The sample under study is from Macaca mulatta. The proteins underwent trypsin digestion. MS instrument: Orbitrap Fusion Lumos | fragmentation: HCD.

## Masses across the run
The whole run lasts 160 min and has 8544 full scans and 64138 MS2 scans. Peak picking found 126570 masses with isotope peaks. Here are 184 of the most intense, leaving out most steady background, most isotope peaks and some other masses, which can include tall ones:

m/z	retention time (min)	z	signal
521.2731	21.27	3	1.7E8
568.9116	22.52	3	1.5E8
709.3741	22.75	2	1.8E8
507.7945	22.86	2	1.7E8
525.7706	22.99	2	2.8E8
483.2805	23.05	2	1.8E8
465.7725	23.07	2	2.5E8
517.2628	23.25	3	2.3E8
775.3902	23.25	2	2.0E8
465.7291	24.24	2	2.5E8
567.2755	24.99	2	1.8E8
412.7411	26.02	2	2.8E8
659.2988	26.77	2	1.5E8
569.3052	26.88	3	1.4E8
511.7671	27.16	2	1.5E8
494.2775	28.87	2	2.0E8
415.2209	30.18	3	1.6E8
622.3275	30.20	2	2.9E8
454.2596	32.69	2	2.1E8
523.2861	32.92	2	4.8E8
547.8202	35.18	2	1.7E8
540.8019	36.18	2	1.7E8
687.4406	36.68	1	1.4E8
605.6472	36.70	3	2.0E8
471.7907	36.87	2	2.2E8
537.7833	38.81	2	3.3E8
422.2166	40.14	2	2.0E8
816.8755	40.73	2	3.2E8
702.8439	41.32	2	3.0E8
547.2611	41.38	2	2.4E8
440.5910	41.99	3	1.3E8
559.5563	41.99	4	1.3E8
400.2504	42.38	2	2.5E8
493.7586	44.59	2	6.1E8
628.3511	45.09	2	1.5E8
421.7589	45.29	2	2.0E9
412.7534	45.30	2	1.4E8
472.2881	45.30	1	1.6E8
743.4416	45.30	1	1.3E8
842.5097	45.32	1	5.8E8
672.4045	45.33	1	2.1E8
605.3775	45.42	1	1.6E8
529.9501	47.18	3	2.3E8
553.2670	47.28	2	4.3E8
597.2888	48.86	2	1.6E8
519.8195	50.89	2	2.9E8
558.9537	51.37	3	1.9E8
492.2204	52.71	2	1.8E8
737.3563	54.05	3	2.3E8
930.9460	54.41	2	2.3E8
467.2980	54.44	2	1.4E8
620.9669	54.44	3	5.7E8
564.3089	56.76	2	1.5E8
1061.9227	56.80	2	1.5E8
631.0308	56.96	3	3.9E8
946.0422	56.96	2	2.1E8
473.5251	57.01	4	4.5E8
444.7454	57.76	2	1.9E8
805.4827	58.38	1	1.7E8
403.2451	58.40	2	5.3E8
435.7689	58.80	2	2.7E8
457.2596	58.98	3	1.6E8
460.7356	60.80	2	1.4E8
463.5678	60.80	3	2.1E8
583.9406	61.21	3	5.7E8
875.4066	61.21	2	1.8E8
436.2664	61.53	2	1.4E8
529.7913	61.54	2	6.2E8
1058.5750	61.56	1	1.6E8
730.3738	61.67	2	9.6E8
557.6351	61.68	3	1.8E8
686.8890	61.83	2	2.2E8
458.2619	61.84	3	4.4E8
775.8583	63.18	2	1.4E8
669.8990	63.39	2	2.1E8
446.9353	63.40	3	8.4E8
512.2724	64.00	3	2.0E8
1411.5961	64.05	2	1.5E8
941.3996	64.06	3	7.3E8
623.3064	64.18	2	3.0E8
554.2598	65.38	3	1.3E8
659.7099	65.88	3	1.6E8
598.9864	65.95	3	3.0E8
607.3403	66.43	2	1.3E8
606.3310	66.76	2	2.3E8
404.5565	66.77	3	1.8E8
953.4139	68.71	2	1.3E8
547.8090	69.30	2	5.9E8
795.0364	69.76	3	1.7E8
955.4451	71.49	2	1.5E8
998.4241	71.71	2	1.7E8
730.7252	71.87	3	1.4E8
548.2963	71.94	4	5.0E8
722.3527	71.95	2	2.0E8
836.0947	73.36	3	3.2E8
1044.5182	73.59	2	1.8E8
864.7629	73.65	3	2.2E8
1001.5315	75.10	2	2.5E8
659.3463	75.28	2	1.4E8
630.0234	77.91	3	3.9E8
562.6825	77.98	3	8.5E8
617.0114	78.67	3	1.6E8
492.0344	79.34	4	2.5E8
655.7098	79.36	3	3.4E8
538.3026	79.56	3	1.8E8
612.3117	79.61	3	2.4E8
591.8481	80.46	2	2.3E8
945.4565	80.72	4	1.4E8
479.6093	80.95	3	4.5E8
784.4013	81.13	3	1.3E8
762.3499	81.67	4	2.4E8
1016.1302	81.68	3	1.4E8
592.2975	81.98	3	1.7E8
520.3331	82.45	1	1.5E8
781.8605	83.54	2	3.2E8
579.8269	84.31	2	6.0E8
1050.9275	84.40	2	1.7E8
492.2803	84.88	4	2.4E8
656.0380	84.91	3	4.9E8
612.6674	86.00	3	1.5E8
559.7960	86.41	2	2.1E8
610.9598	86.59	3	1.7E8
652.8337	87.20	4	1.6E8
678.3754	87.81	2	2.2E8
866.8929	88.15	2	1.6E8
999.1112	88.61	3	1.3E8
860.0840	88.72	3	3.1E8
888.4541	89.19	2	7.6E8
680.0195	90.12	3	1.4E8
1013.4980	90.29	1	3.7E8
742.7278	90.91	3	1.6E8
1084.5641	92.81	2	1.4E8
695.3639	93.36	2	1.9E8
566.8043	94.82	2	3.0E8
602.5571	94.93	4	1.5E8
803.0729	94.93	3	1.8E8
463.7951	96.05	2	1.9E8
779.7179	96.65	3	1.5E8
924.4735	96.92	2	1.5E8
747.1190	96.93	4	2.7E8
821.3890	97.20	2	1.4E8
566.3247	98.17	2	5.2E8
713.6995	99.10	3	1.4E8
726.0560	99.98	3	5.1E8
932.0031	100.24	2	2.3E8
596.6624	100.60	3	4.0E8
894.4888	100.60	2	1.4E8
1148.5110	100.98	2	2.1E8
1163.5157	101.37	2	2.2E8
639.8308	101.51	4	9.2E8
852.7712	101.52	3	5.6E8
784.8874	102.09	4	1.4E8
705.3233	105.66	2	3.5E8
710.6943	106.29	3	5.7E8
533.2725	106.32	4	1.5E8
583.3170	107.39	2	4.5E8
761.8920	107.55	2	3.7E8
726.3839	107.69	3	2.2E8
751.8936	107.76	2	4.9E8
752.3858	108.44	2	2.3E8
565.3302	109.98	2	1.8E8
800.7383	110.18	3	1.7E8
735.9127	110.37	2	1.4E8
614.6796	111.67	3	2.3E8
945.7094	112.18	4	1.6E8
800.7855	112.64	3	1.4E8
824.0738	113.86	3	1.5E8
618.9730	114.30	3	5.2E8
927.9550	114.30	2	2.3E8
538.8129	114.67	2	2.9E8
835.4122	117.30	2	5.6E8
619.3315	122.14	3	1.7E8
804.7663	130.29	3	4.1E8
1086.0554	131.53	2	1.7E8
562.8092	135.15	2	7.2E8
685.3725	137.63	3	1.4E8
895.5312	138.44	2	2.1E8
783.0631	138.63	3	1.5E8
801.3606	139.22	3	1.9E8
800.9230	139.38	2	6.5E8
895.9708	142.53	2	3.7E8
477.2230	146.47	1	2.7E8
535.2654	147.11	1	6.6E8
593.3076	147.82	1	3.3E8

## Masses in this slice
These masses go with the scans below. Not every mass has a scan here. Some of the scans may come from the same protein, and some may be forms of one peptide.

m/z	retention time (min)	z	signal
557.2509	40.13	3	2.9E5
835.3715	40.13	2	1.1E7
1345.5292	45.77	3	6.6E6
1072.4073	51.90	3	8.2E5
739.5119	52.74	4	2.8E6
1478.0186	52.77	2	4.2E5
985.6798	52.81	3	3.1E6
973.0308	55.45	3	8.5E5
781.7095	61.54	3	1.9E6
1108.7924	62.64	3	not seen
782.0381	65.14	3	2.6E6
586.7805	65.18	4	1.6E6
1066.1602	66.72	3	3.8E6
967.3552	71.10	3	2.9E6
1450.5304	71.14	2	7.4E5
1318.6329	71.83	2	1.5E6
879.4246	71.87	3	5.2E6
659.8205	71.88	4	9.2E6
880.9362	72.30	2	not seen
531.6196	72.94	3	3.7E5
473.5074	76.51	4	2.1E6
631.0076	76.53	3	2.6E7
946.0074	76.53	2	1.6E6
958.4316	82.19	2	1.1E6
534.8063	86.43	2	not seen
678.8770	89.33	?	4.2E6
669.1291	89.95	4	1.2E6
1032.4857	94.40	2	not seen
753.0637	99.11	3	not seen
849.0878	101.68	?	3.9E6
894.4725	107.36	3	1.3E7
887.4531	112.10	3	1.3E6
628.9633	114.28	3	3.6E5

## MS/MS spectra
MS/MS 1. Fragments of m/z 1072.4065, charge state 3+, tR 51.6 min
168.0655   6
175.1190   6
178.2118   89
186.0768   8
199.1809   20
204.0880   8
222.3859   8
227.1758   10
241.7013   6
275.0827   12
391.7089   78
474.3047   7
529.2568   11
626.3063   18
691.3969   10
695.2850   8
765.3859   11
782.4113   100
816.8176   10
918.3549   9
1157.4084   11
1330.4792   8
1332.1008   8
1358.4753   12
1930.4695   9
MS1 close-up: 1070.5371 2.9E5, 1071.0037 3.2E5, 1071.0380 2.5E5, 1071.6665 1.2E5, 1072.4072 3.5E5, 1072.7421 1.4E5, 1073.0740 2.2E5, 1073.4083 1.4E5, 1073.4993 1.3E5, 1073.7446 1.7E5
Match: LLC(+57.02)NGDNDC(+57.02)GDFSDEDDC(+57.02)ESDPRPPC(+57.02)R
Estimated probability: 0.60
Assigned peaks: 782.4113 [y6], 391.7089 [y6 2+], 199.1809 [a2], 275.0827 [int C(+57.02)N], 765.3859 [y6-NH3], 529.2568 [y4], 227.1758 [b2], 816.8176 [y13 2+], 175.1190 [y1]

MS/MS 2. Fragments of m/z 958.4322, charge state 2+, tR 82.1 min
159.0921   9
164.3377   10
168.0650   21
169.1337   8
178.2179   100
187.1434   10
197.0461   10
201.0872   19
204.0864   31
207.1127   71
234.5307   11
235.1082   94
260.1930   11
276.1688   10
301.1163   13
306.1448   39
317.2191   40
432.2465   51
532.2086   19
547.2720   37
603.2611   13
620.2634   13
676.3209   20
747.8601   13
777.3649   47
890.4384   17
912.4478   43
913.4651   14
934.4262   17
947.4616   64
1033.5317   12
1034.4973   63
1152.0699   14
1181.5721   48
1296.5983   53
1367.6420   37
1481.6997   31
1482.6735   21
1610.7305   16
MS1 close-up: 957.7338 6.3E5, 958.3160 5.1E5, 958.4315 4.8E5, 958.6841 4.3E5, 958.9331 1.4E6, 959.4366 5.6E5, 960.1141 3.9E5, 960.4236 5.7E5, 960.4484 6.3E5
Match: AYAENADFSGLTEDN(+0.98)GLK
Estimated probability: 0.99
Assigned peaks: 235.1082 [b2], 207.1127 [a2], 947.4616 [y9], 1034.4973 [y10], 1296.5983 [y12], 432.2465 [y4], 1181.5721 [y11], 777.3649 [y7], 317.2191 [y3], 306.1448 [b3], 547.2720 [y5], 1367.6420 [y13], 1481.6997 [y14], 676.3209 [y6], 201.0872 [int AE], 532.2086 [b5-NH3], 890.4384 [y8], 1610.7305 [y15], 301.1163 [int NAD], 620.2634 [b6], 260.1930 [y2]

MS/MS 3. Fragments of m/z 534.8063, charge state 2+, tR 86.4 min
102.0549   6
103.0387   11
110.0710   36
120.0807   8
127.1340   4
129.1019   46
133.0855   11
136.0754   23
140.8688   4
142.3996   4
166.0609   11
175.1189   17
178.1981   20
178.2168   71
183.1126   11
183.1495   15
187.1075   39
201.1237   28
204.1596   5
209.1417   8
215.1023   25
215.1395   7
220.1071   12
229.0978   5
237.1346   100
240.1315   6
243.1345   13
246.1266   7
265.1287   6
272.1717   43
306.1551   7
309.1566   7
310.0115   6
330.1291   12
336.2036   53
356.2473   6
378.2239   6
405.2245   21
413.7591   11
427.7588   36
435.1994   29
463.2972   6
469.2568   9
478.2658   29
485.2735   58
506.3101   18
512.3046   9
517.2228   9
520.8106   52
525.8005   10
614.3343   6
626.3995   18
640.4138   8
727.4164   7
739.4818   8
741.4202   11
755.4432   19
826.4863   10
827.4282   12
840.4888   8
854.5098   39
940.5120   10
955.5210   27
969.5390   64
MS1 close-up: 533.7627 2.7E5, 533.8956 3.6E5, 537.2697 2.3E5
Match: VDIIQDLPR
Estimated probability: 0.95
Assigned peaks: 969.5390 [y8], 485.2735 [y8 2+], 272.1717 [y2], 854.5098 [y7], 187.1075 [a2], 427.7588 [y7 2+], 215.1023 [b2], 175.1189 [y1], 741.4202 [y6], 525.8005 [parent-H2O 2+]

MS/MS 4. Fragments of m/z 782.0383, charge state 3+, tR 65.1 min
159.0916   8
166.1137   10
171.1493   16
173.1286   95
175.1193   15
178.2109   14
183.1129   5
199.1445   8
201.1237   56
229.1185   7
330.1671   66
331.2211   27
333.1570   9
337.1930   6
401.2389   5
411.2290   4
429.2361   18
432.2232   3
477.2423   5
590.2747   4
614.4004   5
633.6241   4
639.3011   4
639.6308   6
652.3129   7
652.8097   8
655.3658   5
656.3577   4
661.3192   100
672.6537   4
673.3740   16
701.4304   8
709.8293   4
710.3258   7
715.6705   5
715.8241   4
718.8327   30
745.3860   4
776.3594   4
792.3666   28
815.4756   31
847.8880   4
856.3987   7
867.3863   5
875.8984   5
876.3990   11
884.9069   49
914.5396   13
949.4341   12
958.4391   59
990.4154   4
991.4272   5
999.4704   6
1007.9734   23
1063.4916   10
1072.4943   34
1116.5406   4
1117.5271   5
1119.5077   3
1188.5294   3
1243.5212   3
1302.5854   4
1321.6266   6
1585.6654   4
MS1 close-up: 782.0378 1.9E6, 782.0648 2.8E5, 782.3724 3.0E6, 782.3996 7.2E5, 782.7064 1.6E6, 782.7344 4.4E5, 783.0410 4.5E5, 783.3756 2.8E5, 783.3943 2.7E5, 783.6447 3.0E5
Match: SIEVFGQFN(+0.98)GKSC(+57.02)TDAVGDRR
Estimated probability: 0.99
Assigned peaks: 661.3192 [y12 2+], 173.1286 [a2], 330.1671 [b3], 958.4391 [y17 2+], 201.1237 [b2], 884.9069 [y16 2+], 1072.4943 [y19 2+], 718.8327 [y13 2+], 792.3666 [y14 2+], 331.2211 [y2], 1007.9734 [y18 2+], 429.2361 [b4], 673.3740 [y6], 175.1193 [y1], 949.4341 [y17-H2O 2+], 876.3990 [y16-NH3 2+], 166.1137 [y2 2+], 333.1570 [int FGQ], 652.8097 [y12-NH3 2+], 856.3987 [y15 2+], 229.1185 [int EV], 710.3258 [y13-NH3 2+], 652.3129 [y12-H2O 2+], 1321.6266 [y12], 337.1930 [y6 2+], 999.4704 [y18-NH3 2+], 875.8984 [y16-H2O 2+], 183.1129 [b2-H2O], 401.2389 [a4], 655.3658 [y6-H2O], 709.8293 [y13-H2O 2+], 847.8880 [y15-NH3 2+], 411.2290 [b4-H2O], 776.3594 [parent-NH3 3+], 432.2232 [int VFGQ]

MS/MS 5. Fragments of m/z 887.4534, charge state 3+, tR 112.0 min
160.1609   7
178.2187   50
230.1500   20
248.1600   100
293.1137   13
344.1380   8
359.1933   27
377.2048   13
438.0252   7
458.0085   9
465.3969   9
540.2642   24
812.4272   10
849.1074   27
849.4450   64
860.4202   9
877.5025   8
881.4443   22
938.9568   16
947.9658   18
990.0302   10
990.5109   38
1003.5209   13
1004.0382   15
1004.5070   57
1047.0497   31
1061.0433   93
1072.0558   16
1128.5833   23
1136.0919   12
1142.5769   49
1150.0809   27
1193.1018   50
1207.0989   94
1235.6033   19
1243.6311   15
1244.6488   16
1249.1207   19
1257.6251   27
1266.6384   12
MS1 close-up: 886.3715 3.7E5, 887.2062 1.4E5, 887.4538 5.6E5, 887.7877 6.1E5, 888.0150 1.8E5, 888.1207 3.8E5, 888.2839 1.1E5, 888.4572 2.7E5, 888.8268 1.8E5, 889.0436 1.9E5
Match: DGNTLTYYRRPWNVASLIYETK
Estimated probability: 0.90
Assigned peaks: 248.1600 [y2], 1207.0989 [b20 2+], 1061.0433 [b18 2+], 849.4450 [y21 3+ M+1], 1004.5070 [b17 2+], 1142.5769 [b19 2+], 849.1074 [y21 3+], 1257.6251 [b21 2+], 359.1933 [y3-H2O], 540.2642 [y4], 1128.5833 [y18-NH3 2+], 881.4443 [parent-H2O 3+], 230.1500 [y2-H2O], 1249.1207 [b21-NH3 2+], 947.9658 [b16 2+], 1072.0558 [y17-NH3 2+], 1244.6488 [y20 2+], 938.9568 [b16-H2O 2+], 293.1137 [int YE], 377.2048 [y3], 860.4202 [b14-NH3 2+]

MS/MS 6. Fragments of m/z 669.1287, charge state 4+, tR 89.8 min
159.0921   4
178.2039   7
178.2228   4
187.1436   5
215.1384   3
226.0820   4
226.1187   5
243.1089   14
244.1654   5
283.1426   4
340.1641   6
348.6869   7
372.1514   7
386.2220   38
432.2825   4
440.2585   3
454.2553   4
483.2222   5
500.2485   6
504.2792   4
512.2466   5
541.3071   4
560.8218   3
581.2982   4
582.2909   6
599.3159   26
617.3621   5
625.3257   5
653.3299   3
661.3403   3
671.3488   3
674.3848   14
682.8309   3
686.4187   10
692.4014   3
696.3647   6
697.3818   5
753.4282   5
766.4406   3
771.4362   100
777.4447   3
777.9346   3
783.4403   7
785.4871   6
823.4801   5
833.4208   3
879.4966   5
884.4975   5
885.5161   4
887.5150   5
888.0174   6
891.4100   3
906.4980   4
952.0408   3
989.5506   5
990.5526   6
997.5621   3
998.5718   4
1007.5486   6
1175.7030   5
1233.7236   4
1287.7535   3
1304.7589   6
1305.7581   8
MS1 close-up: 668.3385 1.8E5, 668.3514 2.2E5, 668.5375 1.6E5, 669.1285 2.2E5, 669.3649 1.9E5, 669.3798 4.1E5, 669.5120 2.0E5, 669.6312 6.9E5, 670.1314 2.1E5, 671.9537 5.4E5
Match: none found

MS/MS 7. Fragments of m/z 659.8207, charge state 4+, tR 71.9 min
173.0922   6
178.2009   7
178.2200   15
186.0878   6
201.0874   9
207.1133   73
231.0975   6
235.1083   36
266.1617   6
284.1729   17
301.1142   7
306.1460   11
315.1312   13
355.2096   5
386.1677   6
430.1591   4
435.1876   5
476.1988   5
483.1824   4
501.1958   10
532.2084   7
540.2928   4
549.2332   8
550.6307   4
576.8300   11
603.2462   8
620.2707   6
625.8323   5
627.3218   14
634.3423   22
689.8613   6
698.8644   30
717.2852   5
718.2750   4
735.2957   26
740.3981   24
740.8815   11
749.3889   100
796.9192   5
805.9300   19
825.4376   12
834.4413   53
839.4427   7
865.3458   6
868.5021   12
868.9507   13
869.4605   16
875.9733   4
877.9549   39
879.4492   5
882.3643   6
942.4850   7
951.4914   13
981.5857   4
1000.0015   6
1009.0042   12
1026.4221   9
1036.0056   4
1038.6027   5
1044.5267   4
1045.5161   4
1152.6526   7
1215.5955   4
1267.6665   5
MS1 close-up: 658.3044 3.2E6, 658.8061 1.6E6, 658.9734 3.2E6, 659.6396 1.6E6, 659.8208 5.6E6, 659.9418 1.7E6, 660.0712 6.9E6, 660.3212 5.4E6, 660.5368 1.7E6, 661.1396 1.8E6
Against scan 2, the neutral mass is about 720.40 Da heavier. Shared peaks include that scan's b2, b3 and b6. Moved by the same mass: that scan's y4 to 1152.6526 (y11 here).
Match: AYAENADFSGLTEDNGLKLSNAAHK
Estimated probability: 0.99
Assigned peaks: 749.3889 [y14 2+], 207.1133 [a2], 834.4413 [y16 2+], 877.9549 [y17 2+], 235.1083 [b2], 698.8644 [y13 2+], 735.2957 [b7], 634.3423 [y12 2+], 805.9300 [y15 2+], 284.1729 [y2], 627.3218 [y6], 315.1312 [int AEN], 868.9507 [y17-H2O 2+], 951.4914 [y18 2+], 1009.0042 [y19 2+], 825.4376 [y16-H2O 2+], 868.5021 [y8], 306.1460 [b3], 576.8300 [y11 2+], 740.8815 [y14-NH3 2+], 201.0874 [int AE], 1026.4221 [b10], 549.2332 [b5], 603.2462 [b6-NH3], 532.2084 [b5-NH3], 1152.6526 [y11], 942.4850 [y18-H2O 2+], 301.1142 [int NAD], 689.8613 [y13-H2O 2+], 620.2707 [b6], 186.0878 [int NA], 266.1617 [y2-H2O], 386.1677 [int AENA], 1000.0015 [y19-H2O 2+], 865.3458 [b8-NH3], 173.0922 [int AE-CO], 882.3643 [b8], 231.0975 [int TE], 625.8323 [y12-NH3 2+], 1038.6027 [y10], 717.2852 [b7-H2O], 355.2096 [y3], 796.9192 [y15-H2O 2+], 435.1876 [b4], 1036.0056 [y20-NH3 2+], 718.2750 [b7-NH3], 430.1591 [int ENAD], 981.5857 [y9], 540.2928 [y5], 1044.5267 [y20 2+]

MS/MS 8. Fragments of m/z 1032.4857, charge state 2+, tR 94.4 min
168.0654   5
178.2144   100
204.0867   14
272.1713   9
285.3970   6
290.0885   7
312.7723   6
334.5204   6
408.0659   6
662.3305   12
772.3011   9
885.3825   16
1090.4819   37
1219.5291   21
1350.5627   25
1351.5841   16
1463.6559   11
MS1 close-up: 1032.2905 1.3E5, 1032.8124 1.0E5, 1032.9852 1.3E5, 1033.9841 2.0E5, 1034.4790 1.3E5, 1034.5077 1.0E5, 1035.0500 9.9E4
Match: TVSEALLMEPTDDGTTMPR
Estimated probability: 0.90
Assigned peaks: 1090.4819 [y10], 1350.5627 [y12], 1219.5291 [y11], 662.3305 [y6], 1463.6559 [y13], 272.1713 [y2]

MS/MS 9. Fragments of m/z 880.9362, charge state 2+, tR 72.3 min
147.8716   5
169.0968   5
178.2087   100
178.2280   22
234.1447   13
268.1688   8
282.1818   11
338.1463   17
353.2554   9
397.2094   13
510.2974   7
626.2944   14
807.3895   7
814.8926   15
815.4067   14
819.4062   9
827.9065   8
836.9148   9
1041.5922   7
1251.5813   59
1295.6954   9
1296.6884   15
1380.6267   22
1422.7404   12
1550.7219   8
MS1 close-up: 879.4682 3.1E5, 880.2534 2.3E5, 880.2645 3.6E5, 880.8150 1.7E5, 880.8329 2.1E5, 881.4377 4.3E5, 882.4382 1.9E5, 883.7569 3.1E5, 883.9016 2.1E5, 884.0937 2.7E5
Match: LPAVEPTDQAQYLC(+57.02)R
Estimated probability: 0.90
Assigned peaks: 1251.5813 [y10], 1380.6267 [y11], 626.2944 [y10 2+], 397.2094 [int PAVE], 282.1818 [b3], 1550.7219 [y13], 510.2974 [b5]

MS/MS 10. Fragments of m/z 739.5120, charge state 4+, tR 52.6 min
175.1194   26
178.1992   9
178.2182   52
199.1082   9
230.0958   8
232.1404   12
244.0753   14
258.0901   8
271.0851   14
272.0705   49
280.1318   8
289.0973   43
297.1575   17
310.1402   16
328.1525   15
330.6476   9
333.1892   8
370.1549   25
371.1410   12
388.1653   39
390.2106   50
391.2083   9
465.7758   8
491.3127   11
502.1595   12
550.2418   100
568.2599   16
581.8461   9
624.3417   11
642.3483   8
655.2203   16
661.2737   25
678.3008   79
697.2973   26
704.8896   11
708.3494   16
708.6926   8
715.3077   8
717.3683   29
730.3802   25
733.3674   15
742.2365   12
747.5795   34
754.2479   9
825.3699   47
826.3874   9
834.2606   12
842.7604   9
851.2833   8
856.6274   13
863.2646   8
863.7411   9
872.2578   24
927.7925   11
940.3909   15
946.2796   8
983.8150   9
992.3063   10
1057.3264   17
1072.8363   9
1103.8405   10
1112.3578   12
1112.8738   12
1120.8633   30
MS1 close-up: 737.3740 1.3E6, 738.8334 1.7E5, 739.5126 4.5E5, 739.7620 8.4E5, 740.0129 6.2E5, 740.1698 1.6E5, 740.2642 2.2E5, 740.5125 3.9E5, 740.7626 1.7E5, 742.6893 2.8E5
Match: QC(+57.02)VPTEPC(+57.02)EDAEDDC(+57.02)GNDFQC(+57.02)GTGR, carrying a calcium ion in place of two protons (+37.947 Da) at an undetermined site
Estimated probability: 0.90
Assigned peaks: 550.2418 [y5], 678.3008 [y6], 390.2106 [y4], 272.0705 [b2-NH3], 825.3699 [y7], 289.0973 [b2], 388.1653 [b3], 1120.8633 [y19 2+], 175.1194 [y1], 697.2973 [b6-H2O], 661.2737 [y6-NH3], 370.1549 [b3-H2O], 310.1402 [int PTE-H2O], 568.2599 [b5-H2O], 940.3909 [y8], 328.1525 [int PTE], 271.0851 [b2-H2O], 1112.3578 [y19-NH3 2+], 232.1404 [y2], 371.1410 [b3-NH3], 199.1082 [int PT], 983.8150 [y17-NH3 2+], 330.6476 [y6-H2O 2+], 715.3077 [b6], 258.0901 [int PC(+57.02)], 333.1892 [y3], 230.0958 [int PC(+57.02)-CO]

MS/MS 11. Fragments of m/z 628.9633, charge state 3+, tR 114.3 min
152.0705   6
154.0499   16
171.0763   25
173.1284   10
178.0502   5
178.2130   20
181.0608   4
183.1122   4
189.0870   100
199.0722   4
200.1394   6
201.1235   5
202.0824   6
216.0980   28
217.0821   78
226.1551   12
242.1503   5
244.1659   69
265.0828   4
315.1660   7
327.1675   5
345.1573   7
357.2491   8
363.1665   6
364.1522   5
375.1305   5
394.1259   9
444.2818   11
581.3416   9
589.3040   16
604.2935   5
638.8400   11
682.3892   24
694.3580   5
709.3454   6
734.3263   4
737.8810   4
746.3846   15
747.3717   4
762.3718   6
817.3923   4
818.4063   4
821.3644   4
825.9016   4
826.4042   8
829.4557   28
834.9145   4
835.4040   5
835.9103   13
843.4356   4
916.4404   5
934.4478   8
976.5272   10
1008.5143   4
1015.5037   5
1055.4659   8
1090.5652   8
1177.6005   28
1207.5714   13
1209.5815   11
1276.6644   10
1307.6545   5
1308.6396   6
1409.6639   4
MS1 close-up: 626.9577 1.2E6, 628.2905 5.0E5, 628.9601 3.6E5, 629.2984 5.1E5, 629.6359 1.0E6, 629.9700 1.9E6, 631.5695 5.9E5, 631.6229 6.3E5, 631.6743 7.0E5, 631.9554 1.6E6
Match: SEFSQESNFFTHSLPK
Estimated probability: 0.75
Assigned peaks: 189.0870 [a2], 217.0821 [b2], 244.1659 [y2], 216.0980 [int SQ], 1177.6005 [y10], 829.4557 [y7], 682.3892 [y6], 589.3040 [y10 2+], 226.1551 [y2-H2O], 444.2818 [y4], 173.1284 [int SL-CO], 976.5272 [y8], 581.3416 [y5], 357.2491 [y3], 826.4042 [y14-H2O 2+ M+1], 1090.5652 [y9], 345.1573 [int FSQ-H2O], 363.1665 [int FSQ], 202.0824 [int SN], 709.3454 [y12-NH3 2+], 364.1522 [b3], 201.1235 [int SL], 199.0722 [b2-H2O], 183.1122 [int SL-H2O], 825.9016 [y14-H2O 2+], 821.3644 [b14 2+]

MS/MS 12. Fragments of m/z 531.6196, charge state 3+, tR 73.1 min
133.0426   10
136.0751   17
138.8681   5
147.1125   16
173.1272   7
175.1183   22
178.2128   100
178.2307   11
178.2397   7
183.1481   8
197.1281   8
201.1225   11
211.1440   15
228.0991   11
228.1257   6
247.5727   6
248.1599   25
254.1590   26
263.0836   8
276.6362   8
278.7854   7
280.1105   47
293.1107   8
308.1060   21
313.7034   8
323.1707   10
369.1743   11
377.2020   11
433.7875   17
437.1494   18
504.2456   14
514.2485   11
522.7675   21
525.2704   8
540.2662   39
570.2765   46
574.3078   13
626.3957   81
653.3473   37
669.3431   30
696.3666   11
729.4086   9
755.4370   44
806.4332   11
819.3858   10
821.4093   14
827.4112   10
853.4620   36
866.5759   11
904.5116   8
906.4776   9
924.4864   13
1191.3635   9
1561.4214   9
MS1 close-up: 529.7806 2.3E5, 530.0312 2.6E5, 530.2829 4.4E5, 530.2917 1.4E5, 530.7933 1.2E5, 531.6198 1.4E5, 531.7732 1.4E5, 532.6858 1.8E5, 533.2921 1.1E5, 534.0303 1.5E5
Against scan 5, this peptide measures about 1067.50 Da lighter. The peaks in common include scan 5's y2, y3 and y4.
Match: RPW(+15.99)NVASLIYETK
Estimated probability: 0.70
Assigned peaks: 570.2765 [b4], 540.2662 [y4], 653.3473 [y5], 853.4620 [y7], 669.3431 [b5], 254.1590 [b2], 248.1599 [y2], 136.0751 [imm(Y)], 147.1125 [y1], 377.2020 [y3], 827.4112 [b7], 906.4776 [y8-H2O], 276.6362 [b4-H2O 2+]

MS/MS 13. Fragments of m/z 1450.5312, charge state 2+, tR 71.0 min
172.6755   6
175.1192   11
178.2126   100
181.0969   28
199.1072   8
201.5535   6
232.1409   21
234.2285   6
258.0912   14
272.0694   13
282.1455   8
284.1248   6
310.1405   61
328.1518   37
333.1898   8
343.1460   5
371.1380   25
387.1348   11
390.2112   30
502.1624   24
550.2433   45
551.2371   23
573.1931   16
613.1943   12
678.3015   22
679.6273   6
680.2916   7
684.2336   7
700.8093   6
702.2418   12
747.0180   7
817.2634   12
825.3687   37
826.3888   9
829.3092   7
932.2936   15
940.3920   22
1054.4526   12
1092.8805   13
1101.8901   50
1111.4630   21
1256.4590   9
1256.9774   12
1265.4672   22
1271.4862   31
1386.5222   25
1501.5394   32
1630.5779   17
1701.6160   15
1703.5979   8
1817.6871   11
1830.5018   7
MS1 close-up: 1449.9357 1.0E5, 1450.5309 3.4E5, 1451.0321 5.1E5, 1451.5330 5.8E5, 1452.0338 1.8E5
Against scan 10, this peptide measures about 54.97 Da lighter. Recurring here: scan 10's y1, y2, y3, y4, y5, y6, y7 and y8.
Match: (-17.03)-QC(+57.02)VPTEPC(+57.02)EDAEDDC(+57.02)GNDFQC(+57.02)GTGR
Estimated probability: 0.99
Assigned peaks: 310.1405 [int PTE-H2O], 1101.8901 [y19 2+], 550.2433 [y5], 328.1518 [int PTE], 825.3687 [y7], 1501.5394 [y13], 1271.4862 [y11], 390.2112 [y4], 181.0969 [int PT-H2O], 1386.5222 [y12], 371.1380 [b3], 502.1624 [int PC(+57.02)ED], 551.2371 [b5-H2O], 1265.4672 [y22 2+], 678.3015 [y6], 940.3920 [y8], 1111.4630 [y10], 232.1409 [y2], 1630.5779 [y14], 1701.6160 [y15], 258.0912 [int PC(+57.02)], 272.0694 [b2], 1092.8805 [y19-H2O 2+], 702.2418 [int PC(+57.02)EDAE], 1054.4526 [y9], 387.1348 [int EPC(+57.02)], 175.1192 [y1], 1256.4590 [y22-H2O 2+], 333.1898 [y3], 199.1072 [int PT], 343.1460 [a3]

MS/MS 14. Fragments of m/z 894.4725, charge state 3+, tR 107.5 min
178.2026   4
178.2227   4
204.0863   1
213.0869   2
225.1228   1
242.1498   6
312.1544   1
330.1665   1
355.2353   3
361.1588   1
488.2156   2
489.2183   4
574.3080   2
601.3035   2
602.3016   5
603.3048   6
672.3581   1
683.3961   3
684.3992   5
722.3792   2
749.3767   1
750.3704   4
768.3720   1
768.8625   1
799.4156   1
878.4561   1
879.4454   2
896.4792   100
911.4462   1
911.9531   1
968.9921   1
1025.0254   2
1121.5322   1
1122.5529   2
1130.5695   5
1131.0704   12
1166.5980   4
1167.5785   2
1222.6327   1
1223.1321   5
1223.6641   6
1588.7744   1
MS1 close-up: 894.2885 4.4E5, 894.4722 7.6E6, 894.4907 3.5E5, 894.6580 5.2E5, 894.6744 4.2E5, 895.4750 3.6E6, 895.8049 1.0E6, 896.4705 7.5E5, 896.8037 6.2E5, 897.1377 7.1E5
Match: not identified

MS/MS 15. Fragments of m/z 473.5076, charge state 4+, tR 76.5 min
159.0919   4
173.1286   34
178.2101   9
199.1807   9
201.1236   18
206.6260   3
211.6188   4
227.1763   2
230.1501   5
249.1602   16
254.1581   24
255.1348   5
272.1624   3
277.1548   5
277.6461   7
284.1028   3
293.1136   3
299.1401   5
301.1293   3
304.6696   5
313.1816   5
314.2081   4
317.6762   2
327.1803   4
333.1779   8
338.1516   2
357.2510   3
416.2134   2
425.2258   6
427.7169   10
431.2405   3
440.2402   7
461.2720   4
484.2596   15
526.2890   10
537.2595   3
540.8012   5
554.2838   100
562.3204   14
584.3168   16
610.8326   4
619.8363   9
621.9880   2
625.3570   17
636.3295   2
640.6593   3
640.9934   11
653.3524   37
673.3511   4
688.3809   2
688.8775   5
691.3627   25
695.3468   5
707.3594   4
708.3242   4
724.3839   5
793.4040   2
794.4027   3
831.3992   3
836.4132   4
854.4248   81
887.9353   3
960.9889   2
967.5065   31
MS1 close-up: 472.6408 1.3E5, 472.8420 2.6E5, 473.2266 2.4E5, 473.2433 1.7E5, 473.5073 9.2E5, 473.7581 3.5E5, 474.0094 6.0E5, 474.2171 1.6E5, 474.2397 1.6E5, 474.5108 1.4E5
Match: RPWNVASLIYETKGEK
Estimated probability: 0.99
Assigned peaks: 554.2838 [b4], 854.4248 [y7], 653.3524 [b5], 173.1286 [int SL-CO], 967.5065 [y8], 691.3627 [y6], 254.1581 [b2], 201.1236 [int SL], 625.3570 [a5], 584.3168 [y10 2+], 249.1602 [int IY-CO], 484.2596 [y8 2+], 562.3204 [y5], 526.2890 [a4], 427.7169 [y7 2+], 199.1807 [int LI-CO], 619.8363 [y11 2+], 333.1779 [y3], 277.6461 [b4 2+], 440.2402 [b3], 724.3839 [b6], 540.8012 [y9 2+], 230.1501 [int TK], 277.1548 [int IY], 461.2720 [y4], 211.6188 [b3-H2O 2+], 327.1803 [b5 2+], 836.4132 [y7-H2O], 314.2081 [int SLI], 673.3511 [y6-H2O], 707.3594 [b6-NH3], 159.0919 [imm(W)], 610.8326 [y11-H2O 2+], 293.1136 [int YE], 272.1624 [int ASL], 537.2595 [b4-NH3], 301.1293 [int WN], 794.4027 [b7-NH3], 793.4040 [b7-H2O], 227.1763 [int LI], 636.3295 [b5-NH3], 416.2134 [int ETKG]

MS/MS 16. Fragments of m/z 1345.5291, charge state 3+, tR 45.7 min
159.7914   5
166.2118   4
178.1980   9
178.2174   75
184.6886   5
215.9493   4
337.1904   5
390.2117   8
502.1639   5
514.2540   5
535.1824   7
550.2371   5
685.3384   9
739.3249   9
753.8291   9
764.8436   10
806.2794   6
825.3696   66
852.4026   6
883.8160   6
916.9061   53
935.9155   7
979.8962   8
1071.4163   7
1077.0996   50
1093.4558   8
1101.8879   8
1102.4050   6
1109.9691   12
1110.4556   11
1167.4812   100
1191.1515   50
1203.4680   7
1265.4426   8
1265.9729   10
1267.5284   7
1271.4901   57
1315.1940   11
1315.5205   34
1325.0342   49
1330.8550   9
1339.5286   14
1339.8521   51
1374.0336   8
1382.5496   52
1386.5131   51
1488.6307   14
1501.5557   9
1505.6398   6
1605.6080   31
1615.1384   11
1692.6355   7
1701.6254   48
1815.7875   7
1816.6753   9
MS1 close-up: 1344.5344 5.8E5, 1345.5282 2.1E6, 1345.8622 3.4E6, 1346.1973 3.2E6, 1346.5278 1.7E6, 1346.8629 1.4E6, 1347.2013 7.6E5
Relative to scan 10, the neutral mass is about 1079.55 Da heavier. The peaks in common include scan 10's y4, y5 and y7.
Match: SC(+57.02)TDAVGDRRQC(+57.02)VPTEPC(+57.02)EDAEDDC(+57.02)GNDFQC(+57.02)GTGR
Estimated probability: 0.90
Assigned peaks: 1167.4812 [b20 2+], 825.3696 [y7], 1271.4901 [y11], 916.9061 [b16 2+], 1382.5496 [b24 2+], 1339.8521 [parent-NH3 3+], 1386.5131 [y12], 1325.0342 [b23 2+], 1701.6254 [y15], 1605.6080 [b28 2+], 1339.5286 [parent-H2O 3+], 1488.6307 [b13-NH3], 1109.9691 [b19 2+], 1615.1384 [y27 2+], 1501.5557 [y13], 1816.6753 [y16], 1101.8879 [y19 2+], 390.2117 [y4], 1093.4558 [y10-H2O], 1374.0336 [b24-NH3 2+], 535.1824 [b5], 1815.7875 [b16-NH3], 1692.6355 [y29-NH3 2+], 1267.5284 [b22 2+], 1505.6398 [b13], 502.1639 [int PC(+57.02)ED], 550.2371 [y5]

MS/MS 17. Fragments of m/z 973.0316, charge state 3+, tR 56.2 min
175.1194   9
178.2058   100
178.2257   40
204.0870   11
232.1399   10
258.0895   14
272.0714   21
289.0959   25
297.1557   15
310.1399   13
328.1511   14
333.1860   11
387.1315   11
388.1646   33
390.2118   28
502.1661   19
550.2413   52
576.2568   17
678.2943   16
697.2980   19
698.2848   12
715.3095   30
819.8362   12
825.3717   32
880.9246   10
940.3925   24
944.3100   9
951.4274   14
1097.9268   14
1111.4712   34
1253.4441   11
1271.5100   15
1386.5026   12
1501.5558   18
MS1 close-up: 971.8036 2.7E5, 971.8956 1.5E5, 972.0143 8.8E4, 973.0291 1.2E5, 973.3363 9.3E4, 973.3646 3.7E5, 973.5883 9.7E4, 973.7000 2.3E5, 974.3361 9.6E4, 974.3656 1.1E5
Compared with scan 13, this peptide measures about 17.03 Da heavier. Shared peaks include scan 13's y5, y6, y7, y8, y10, y11, y12 and y13. Shifted by that mass: scan 13's b2 to 289.0959, b3 to 388.1646.
Match: QC(+57.02)VPTEPC(+57.02)EDAEDDC(+57.02)GNDFQC(+57.02)GTGR
Estimated probability: 0.99
Assigned peaks: 550.2413 [y5], 1111.4712 [y10], 388.1646 [b3], 825.3717 [y7], 715.3095 [b6], 390.2118 [y4], 289.0959 [b2], 940.3925 [y8], 272.0714 [b2-NH3], 697.2980 [b6-H2O], 1501.5558 [y13], 678.2943 [y6], 1271.5100 [y11], 328.1511 [int PTE], 258.0895 [int PC(+57.02)], 310.1399 [int PTE-H2O], 1386.5026 [y12], 698.2848 [b6-NH3], 333.1860 [y3], 387.1315 [int EPC(+57.02)], 232.1399 [y2], 175.1194 [y1]

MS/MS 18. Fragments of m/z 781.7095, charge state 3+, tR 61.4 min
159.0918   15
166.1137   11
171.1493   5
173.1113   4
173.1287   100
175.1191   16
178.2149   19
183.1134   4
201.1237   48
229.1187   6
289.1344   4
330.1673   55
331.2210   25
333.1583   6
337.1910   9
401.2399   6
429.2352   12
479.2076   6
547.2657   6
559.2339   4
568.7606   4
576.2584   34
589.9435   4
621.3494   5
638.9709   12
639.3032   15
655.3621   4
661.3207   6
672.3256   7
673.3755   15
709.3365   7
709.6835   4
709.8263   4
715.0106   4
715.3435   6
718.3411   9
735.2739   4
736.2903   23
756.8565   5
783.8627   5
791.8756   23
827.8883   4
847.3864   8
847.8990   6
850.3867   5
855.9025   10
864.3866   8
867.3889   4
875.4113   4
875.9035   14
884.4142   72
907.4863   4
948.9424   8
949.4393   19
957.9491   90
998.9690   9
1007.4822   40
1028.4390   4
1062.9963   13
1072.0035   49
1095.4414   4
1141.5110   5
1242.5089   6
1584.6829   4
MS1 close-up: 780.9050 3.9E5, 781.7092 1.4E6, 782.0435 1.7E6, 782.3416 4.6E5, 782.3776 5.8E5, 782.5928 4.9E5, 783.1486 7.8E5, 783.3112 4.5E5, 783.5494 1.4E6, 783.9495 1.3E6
Relative to scan 4, this peptide measures about 0.99 Da lighter. Recurring here: that scan's b3, b4, y1, y2, y2 2+, y6, y6 2+ and y12 2+. Shifted by that mass, divided by the ion's charge: scan 4's y13 2+ to 718.3411, y14 2+ to 791.8756, y15 2+ to 855.9025, y16 2+ to 884.4142, y17 2+ to 957.9491.
Match: SIEVFGQFNGKSC(+57.02)TDAVGDRR
Estimated probability: 0.99
Assigned peaks: 173.1287 [a2], 957.9491 [y17 2+], 884.4142 [y16 2+], 330.1673 [b3], 1072.0035 [y19 2+], 201.1237 [b2], 1007.4822 [y18 2+], 331.2210 [y2], 791.8756 [y14 2+], 949.4393 [b18 2+], 175.1191 [y1], 673.3755 [y6], 875.9035 [y16-NH3 2+], 1062.9963 [y19-H2O 2+], 429.2352 [b4], 166.1137 [y2 2+], 855.9025 [y15 2+], 718.3411 [y13 2+], 998.9690 [y18-NH3 2+], 337.1910 [y6 2+], 847.3864 [y15-NH3 2+], 948.9424 [y17-H2O 2+], 709.3365 [y13-H2O 2+], 661.3207 [y12 2+], 333.1583 [int FGQ], 715.3435 [y19 3+ M+1], 401.2399 [a4], 229.1187 [int EV], 183.1134 [b2-H2O], 709.8263 [y13-NH3 2+], 875.4113 [y16-H2O 2+], 568.7606 [y10 2+], 655.3621 [y6-H2O], 715.0106 [y19 3+]

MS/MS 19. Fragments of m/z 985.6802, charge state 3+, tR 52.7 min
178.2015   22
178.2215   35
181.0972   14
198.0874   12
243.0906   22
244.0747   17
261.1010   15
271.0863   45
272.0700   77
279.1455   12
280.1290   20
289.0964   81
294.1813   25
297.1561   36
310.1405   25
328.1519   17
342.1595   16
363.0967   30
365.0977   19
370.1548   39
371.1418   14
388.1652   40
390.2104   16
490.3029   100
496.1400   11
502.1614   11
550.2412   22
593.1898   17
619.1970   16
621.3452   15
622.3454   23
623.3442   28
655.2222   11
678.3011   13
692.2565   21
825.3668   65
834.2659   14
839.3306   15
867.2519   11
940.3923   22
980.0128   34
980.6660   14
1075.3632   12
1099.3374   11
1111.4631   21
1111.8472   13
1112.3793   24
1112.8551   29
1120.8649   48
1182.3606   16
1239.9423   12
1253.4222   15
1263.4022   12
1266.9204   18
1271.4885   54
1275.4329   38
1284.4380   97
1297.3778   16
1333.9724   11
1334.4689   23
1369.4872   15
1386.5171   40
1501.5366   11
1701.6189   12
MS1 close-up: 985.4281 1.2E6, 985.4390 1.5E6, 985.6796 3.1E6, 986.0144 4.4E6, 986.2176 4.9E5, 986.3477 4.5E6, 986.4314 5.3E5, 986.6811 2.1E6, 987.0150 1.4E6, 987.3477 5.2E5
The same neutral mass as scan 10, at another charge and at about the same time. A modification may sit on another residue here, which would move the fragments between the two sites. Shared peaks include scan 10's b2, b3, y4, y5, y6, y7, y8 and y19 2+.
Match: QC(+57.02)VPTEPC(+57.02)EDAEDDC(+57.02)GNDFQC(+57.02)GTGR and a calcium ion in place of two protons (+37.947 Da), position not fixed by the fragments
Estimated probability: 0.90
Assigned peaks: 1284.4380 [y22 2+], 289.0964 [b2], 272.0700 [b2-NH3], 825.3668 [y7], 1271.4885 [y11], 1120.8649 [y19 2+], 271.0863 [b2-H2O], 1386.5171 [y12], 388.1652 [b3], 370.1548 [b3-H2O], 1275.4329 [y22-H2O 2+], 980.0128 [parent-NH3 3+], 310.1405 [int PTE-H2O], 1334.4689 [y23 2+ M+1], 550.2412 [y5], 940.3923 [y8], 1111.4631 [y10], 328.1519 [int PTE], 390.2104 [y4], 261.1010 [a2], 1369.4872 [y12-NH3], 371.1418 [b3-NH3], 678.3011 [y6], 1701.6189 [y15], 1501.5366 [y13], 1333.9724 [y23 2+]

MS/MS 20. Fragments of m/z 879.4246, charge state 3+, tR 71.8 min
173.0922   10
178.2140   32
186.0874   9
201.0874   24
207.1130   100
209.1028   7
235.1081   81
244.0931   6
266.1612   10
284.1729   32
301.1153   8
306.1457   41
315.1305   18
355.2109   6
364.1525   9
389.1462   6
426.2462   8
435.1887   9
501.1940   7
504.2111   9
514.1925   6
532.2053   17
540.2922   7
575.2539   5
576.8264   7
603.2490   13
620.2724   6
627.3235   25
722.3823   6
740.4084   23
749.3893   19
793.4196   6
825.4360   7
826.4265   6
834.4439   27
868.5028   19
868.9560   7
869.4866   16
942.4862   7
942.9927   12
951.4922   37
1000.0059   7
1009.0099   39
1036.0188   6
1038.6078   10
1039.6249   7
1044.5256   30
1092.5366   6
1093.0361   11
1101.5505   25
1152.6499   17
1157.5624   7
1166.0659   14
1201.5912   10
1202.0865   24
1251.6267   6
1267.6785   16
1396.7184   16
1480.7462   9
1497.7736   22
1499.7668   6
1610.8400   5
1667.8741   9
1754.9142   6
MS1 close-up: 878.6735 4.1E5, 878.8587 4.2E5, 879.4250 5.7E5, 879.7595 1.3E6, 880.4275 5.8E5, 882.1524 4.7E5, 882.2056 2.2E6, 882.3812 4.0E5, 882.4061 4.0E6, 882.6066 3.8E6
The same neutral mass as scan 7, at another charge and at about the same time. The peaks in common include scan 7's y10, y11, y11 2+, y14 2+, y16 2+, y18 2+, y19 2+ and y20 2+.
Match: AYAENADFSGLTEDNGLKLSNAAHK
Estimated probability: 0.99
Assigned peaks: 207.1130 [a2], 235.1081 [b2], 306.1457 [b3], 1009.0099 [y19 2+], 951.4922 [y18 2+], 284.1729 [y2], 1044.5256 [y20 2+], 834.4439 [y16 2+], 627.3235 [y6], 1101.5505 [y21 2+], 1202.0865 [y23 2+ M+1], 201.0874 [int AE], 740.4084 [y7], 1497.7736 [y14], 868.5028 [y8], 749.3893 [y14 2+], 315.1305 [int AEN], 1152.6499 [y11], 532.2053 [b5-NH3], 1267.6785 [y12], 1396.7184 [y13], 1166.0659 [y22 2+], 603.2490 [b6-NH3], 942.9927 [y18-H2O 2+ M+1], 1093.0361 [y21-NH3 2+], 1201.5912 [y23 2+], 1038.6078 [y10], 173.0922 [int AE-CO], 266.1612 [y2-H2O], 435.1887 [b4], 364.1525 [int YAE], 186.0874 [int NA], 1667.8741 [y16], 1480.7462 [y14-NH3], 301.1153 [int NAD], 426.2462 [y4], 1000.0059 [y19-H2O 2+], 942.4862 [y18-H2O 2+], 825.4360 [y16-H2O 2+], 209.1028 [int AH], 1157.5624 [y22-NH3 2+], 868.9560 [y17-H2O 2+], 540.2922 [y5], 576.8264 [y11 2+], 355.2109 [y3], 620.2724 [b6], 1754.9142 [y17], 1036.0188 [y20-NH3 2+], 1092.5366 [y21-H2O 2+], 244.0931 [int EN], 1610.8400 [y15]

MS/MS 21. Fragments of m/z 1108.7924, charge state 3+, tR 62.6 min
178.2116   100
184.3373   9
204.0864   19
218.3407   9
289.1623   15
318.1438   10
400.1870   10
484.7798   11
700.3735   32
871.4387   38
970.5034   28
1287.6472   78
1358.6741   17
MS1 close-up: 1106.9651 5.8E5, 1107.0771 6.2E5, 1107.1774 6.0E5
Match: C(+57.02)TAC(+57.02)EPGYTGQYC(+57.02)EQC(+57.02)APGYVGNPSVQGGR with an M+1 precursor
Estimated probability: 0.60
Assigned peaks: 1287.6472 [y13], 871.4387 [y9], 700.3735 [y7], 970.5034 [y10], 1358.6741 [y14], 289.1623 [y3], 318.1438 [int PGY]

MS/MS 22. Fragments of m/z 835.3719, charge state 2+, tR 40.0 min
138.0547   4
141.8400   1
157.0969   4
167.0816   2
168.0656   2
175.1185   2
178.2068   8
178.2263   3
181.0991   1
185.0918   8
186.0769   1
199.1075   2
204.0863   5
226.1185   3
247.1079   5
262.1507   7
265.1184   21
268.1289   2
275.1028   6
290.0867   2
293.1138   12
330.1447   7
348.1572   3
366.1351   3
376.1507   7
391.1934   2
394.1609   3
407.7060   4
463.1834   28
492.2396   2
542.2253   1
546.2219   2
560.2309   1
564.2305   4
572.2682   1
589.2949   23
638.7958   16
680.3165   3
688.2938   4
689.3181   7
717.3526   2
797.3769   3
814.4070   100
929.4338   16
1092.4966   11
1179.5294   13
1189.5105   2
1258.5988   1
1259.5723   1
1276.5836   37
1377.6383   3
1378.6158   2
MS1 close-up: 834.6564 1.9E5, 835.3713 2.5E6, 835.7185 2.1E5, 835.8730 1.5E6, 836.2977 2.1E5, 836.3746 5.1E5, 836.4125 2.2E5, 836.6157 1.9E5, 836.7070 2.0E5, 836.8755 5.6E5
Match: EYTPSYDPQPTESR
Estimated probability: 0.99
Assigned peaks: 814.4070 [y7], 1276.5836 [y11], 463.1834 [int PSYD], 589.2949 [y5], 265.1184 [a2], 929.4338 [y8], 638.7958 [y11 2+], 1179.5294 [y10], 293.1138 [b2], 1092.4966 [y9], 185.0918 [int PS], 262.1507 [y2], 376.1507 [b3-H2O], 330.1447 [int PSY-H2O], 689.3181 [y12 2+], 275.1028 [b2-H2O], 157.0969 [int PS-CO], 407.7060 [y7 2+], 688.2938 [int PSYDPQ], 680.3165 [y12-H2O 2+], 348.1572 [int PSY], 1377.6383 [y12], 394.1609 [b3], 226.1185 [int PQ], 797.3769 [y7-NH3], 199.1075 [int TP], 391.1934 [y3], 717.3526 [y6], 492.2396 [y4], 175.1185 [y1], 167.0816 [int PS-H2O], 572.2682 [y5-NH3], 560.2309 [b5-H2O], 181.0991 [int TP-H2O]

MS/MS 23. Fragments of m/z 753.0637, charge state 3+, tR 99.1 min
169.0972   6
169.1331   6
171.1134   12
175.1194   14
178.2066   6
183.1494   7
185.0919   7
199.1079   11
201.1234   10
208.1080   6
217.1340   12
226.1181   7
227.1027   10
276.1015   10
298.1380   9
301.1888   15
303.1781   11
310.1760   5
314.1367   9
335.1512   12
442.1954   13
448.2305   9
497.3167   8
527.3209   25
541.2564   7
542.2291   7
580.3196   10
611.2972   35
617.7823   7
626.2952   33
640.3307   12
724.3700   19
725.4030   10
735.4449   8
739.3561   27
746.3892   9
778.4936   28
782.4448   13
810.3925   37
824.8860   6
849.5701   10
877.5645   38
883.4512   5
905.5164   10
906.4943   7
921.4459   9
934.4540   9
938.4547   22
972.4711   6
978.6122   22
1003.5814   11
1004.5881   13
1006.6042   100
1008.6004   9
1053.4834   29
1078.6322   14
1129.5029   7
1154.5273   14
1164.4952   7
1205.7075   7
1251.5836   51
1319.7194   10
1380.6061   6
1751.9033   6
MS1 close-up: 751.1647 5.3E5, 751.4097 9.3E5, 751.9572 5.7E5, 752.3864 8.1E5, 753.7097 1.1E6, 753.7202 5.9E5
Compared with scan 9, this peptide measures about 496.31 Da heavier. The peaks in common include scan 9's y10, y10 2+ and y11. Shifted by that mass: that scan's b3 to 778.4936 (b8 here), b5 to 1006.6042 (b10 here).
Match: GGILRLPAVEPTDQAQYLC(+57.02)R
Estimated probability: 0.99
Assigned peaks: 1006.6042 [b10], 1251.5836 [y10], 877.5645 [b9], 810.3925 [y6], 611.2972 [y4], 626.2952 [y10 2+], 1053.4834 [y8], 778.4936 [b8], 739.3561 [y5], 938.4547 [y7], 978.6122 [a10], 1154.5273 [y9], 175.1194 [y1], 442.1954 [int PTDQ], 335.1512 [y2], 171.1134 [int GI], 199.1079 [int PT], 227.1027 [int EP], 849.5701 [a9], 1319.7194 [b13], 314.1367 [int PTD], 448.2305 [y3], 497.3167 [b5], 617.7823 [y10-NH3 2+], 1380.6061 [y11], 169.0972 [int PA]

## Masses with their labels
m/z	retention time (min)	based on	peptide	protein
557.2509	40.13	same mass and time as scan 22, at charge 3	EYTPSYDPQPTESR	Complement component C9 (F7GRY2)
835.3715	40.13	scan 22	EYTPSYDPQPTESR	Complement component C9 (F7GRY2)
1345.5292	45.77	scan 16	SC(+57.02)TDAVGDRRQC(+57.02)VPTEPC(+57.02)EDAEDDC(+57.02)GNDFQC(+57.02)GTGR	Complement component C9 (F7GRY2)
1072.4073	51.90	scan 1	LLC(+57.02)NGDNDC(+57.02)GDFSDEDDC(+57.02)ESDPRPPC(+57.02)R (uncertain)	Complement component C9 (F7GRY2), if the peptide is right
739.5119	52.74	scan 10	QC(+57.02)VPTEPC(+57.02)EDAEDDC(+57.02)GNDFQC(+57.02)GTGR, carrying a calcium ion in place of two protons (+37.947 Da) at an undetermined site	Complement component C9 (F7GRY2)
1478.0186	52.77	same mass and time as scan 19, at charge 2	QC(+57.02)VPTEPC(+57.02)EDAEDDC(+57.02)GNDFQC(+57.02)GTGR and a calcium ion in place of two protons (+37.947 Da), position not fixed by the fragments	Complement component C9 (F7GRY2)
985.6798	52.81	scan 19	QC(+57.02)VPTEPC(+57.02)EDAEDDC(+57.02)GNDFQC(+57.02)GTGR plus a calcium ion in place of two protons (+37.947 Da), site not determined	Complement component C9 (F7GRY2)
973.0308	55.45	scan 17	QC(+57.02)VPTEPC(+57.02)EDAEDDC(+57.02)GNDFQC(+57.02)GTGR	Complement component C9 (F7GRY2)
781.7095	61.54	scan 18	SIEVFGQFNGKSC(+57.02)TDAVGDRR	Complement component C9 (F7GRY2)
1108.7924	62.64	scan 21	C(+57.02)TAC(+57.02)EPGYTGQYC(+57.02)EQC(+57.02)APGYVGNPSVQGGR with an M+1 precursor (uncertain)	Basement membrane-specific heparan sulfate proteoglycan core protein (G7MHF2), if the peptide is right
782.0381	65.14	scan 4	SIEVFGQFN(+0.98)GKSC(+57.02)TDAVGDRR	Complement component C9 (F7GRY2)
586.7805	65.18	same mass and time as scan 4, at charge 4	SIEVFGQFN(+0.98)GKSC(+57.02)TDAVGDRR	Complement component C9 (F7GRY2)
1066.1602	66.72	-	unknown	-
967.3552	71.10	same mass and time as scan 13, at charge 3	(-17.03)-QC(+57.02)VPTEPC(+57.02)EDAEDDC(+57.02)GNDFQC(+57.02)GTGR	Complement component C9 (F7GRY2)
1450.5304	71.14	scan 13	(-17.03)-QC(+57.02)VPTEPC(+57.02)EDAEDDC(+57.02)GNDFQC(+57.02)GTGR	Complement component C9 (F7GRY2)
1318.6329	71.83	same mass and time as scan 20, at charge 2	AYAENADFSGLTEDNGLKLSNAAHK	SERPINA7
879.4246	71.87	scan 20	AYAENADFSGLTEDNGLKLSNAAHK	SERPINA7
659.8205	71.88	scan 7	AYAENADFSGLTEDNGLKLSNAAHK	SERPINA7
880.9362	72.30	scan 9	LPAVEPTDQAQYLC(+57.02)R	Basement membrane-specific heparan sulfate proteoglycan core protein (G7MHF2)
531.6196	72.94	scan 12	RPW(+15.99)NVASLIYETK (uncertain)	Complement component C9 (F7GRY2), if the peptide is right
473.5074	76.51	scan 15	RPWNVASLIYETKGEK	Complement component C9 (F7GRY2)
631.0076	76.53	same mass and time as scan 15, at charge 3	RPWNVASLIYETKGEK	Complement component C9 (F7GRY2)
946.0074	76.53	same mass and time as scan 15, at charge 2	RPWNVASLIYETKGEK	Complement component C9 (F7GRY2)
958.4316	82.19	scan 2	AYAENADFSGLTEDN(+0.98)GLK	SERPINA7
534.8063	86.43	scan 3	VDIIQDLPR	TTN
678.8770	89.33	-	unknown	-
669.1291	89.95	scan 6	unknown	-
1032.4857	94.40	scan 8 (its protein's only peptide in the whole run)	TVSEALLMEPTDDGTTMPR	SPARCL1 (rests on one peptide)
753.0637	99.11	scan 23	GGILRLPAVEPTDQAQYLC(+57.02)R	Basement membrane-specific heparan sulfate proteoglycan core protein (G7MHF2)
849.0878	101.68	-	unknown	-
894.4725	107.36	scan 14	unknown	-
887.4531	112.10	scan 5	DGNTLTYYRRPWNVASLIYETK	Complement component C9 (F7GRY2)
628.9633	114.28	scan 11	SEFSQESNFFTHSLPK (uncertain)	-

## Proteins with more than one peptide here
- Scans 2, 7 and 20: 2 peptides of Alpha-1-antitrypsin (SERPINA7, F7DIN9). These scans cover residues 328-352 of its 415 residues.
- Scans 4, 5, 10, 13, 15, 16, 17, 18, 19 and 22: 6 peptides of Complement component C9 (C9, F7GRY2). These scans cover residues 22-35, 66-111 and 186-210 of its 561 residues. Scans 1 and 12 may belong here too.
- Scans 9 and 23: 2 peptides of Basement membrane-specific heparan sulfate proteoglycan core protein (EGK_00344, G7MHF2). These scans cover residues 1896-1915 of its 4372 residues. Scan 21 may belong here too.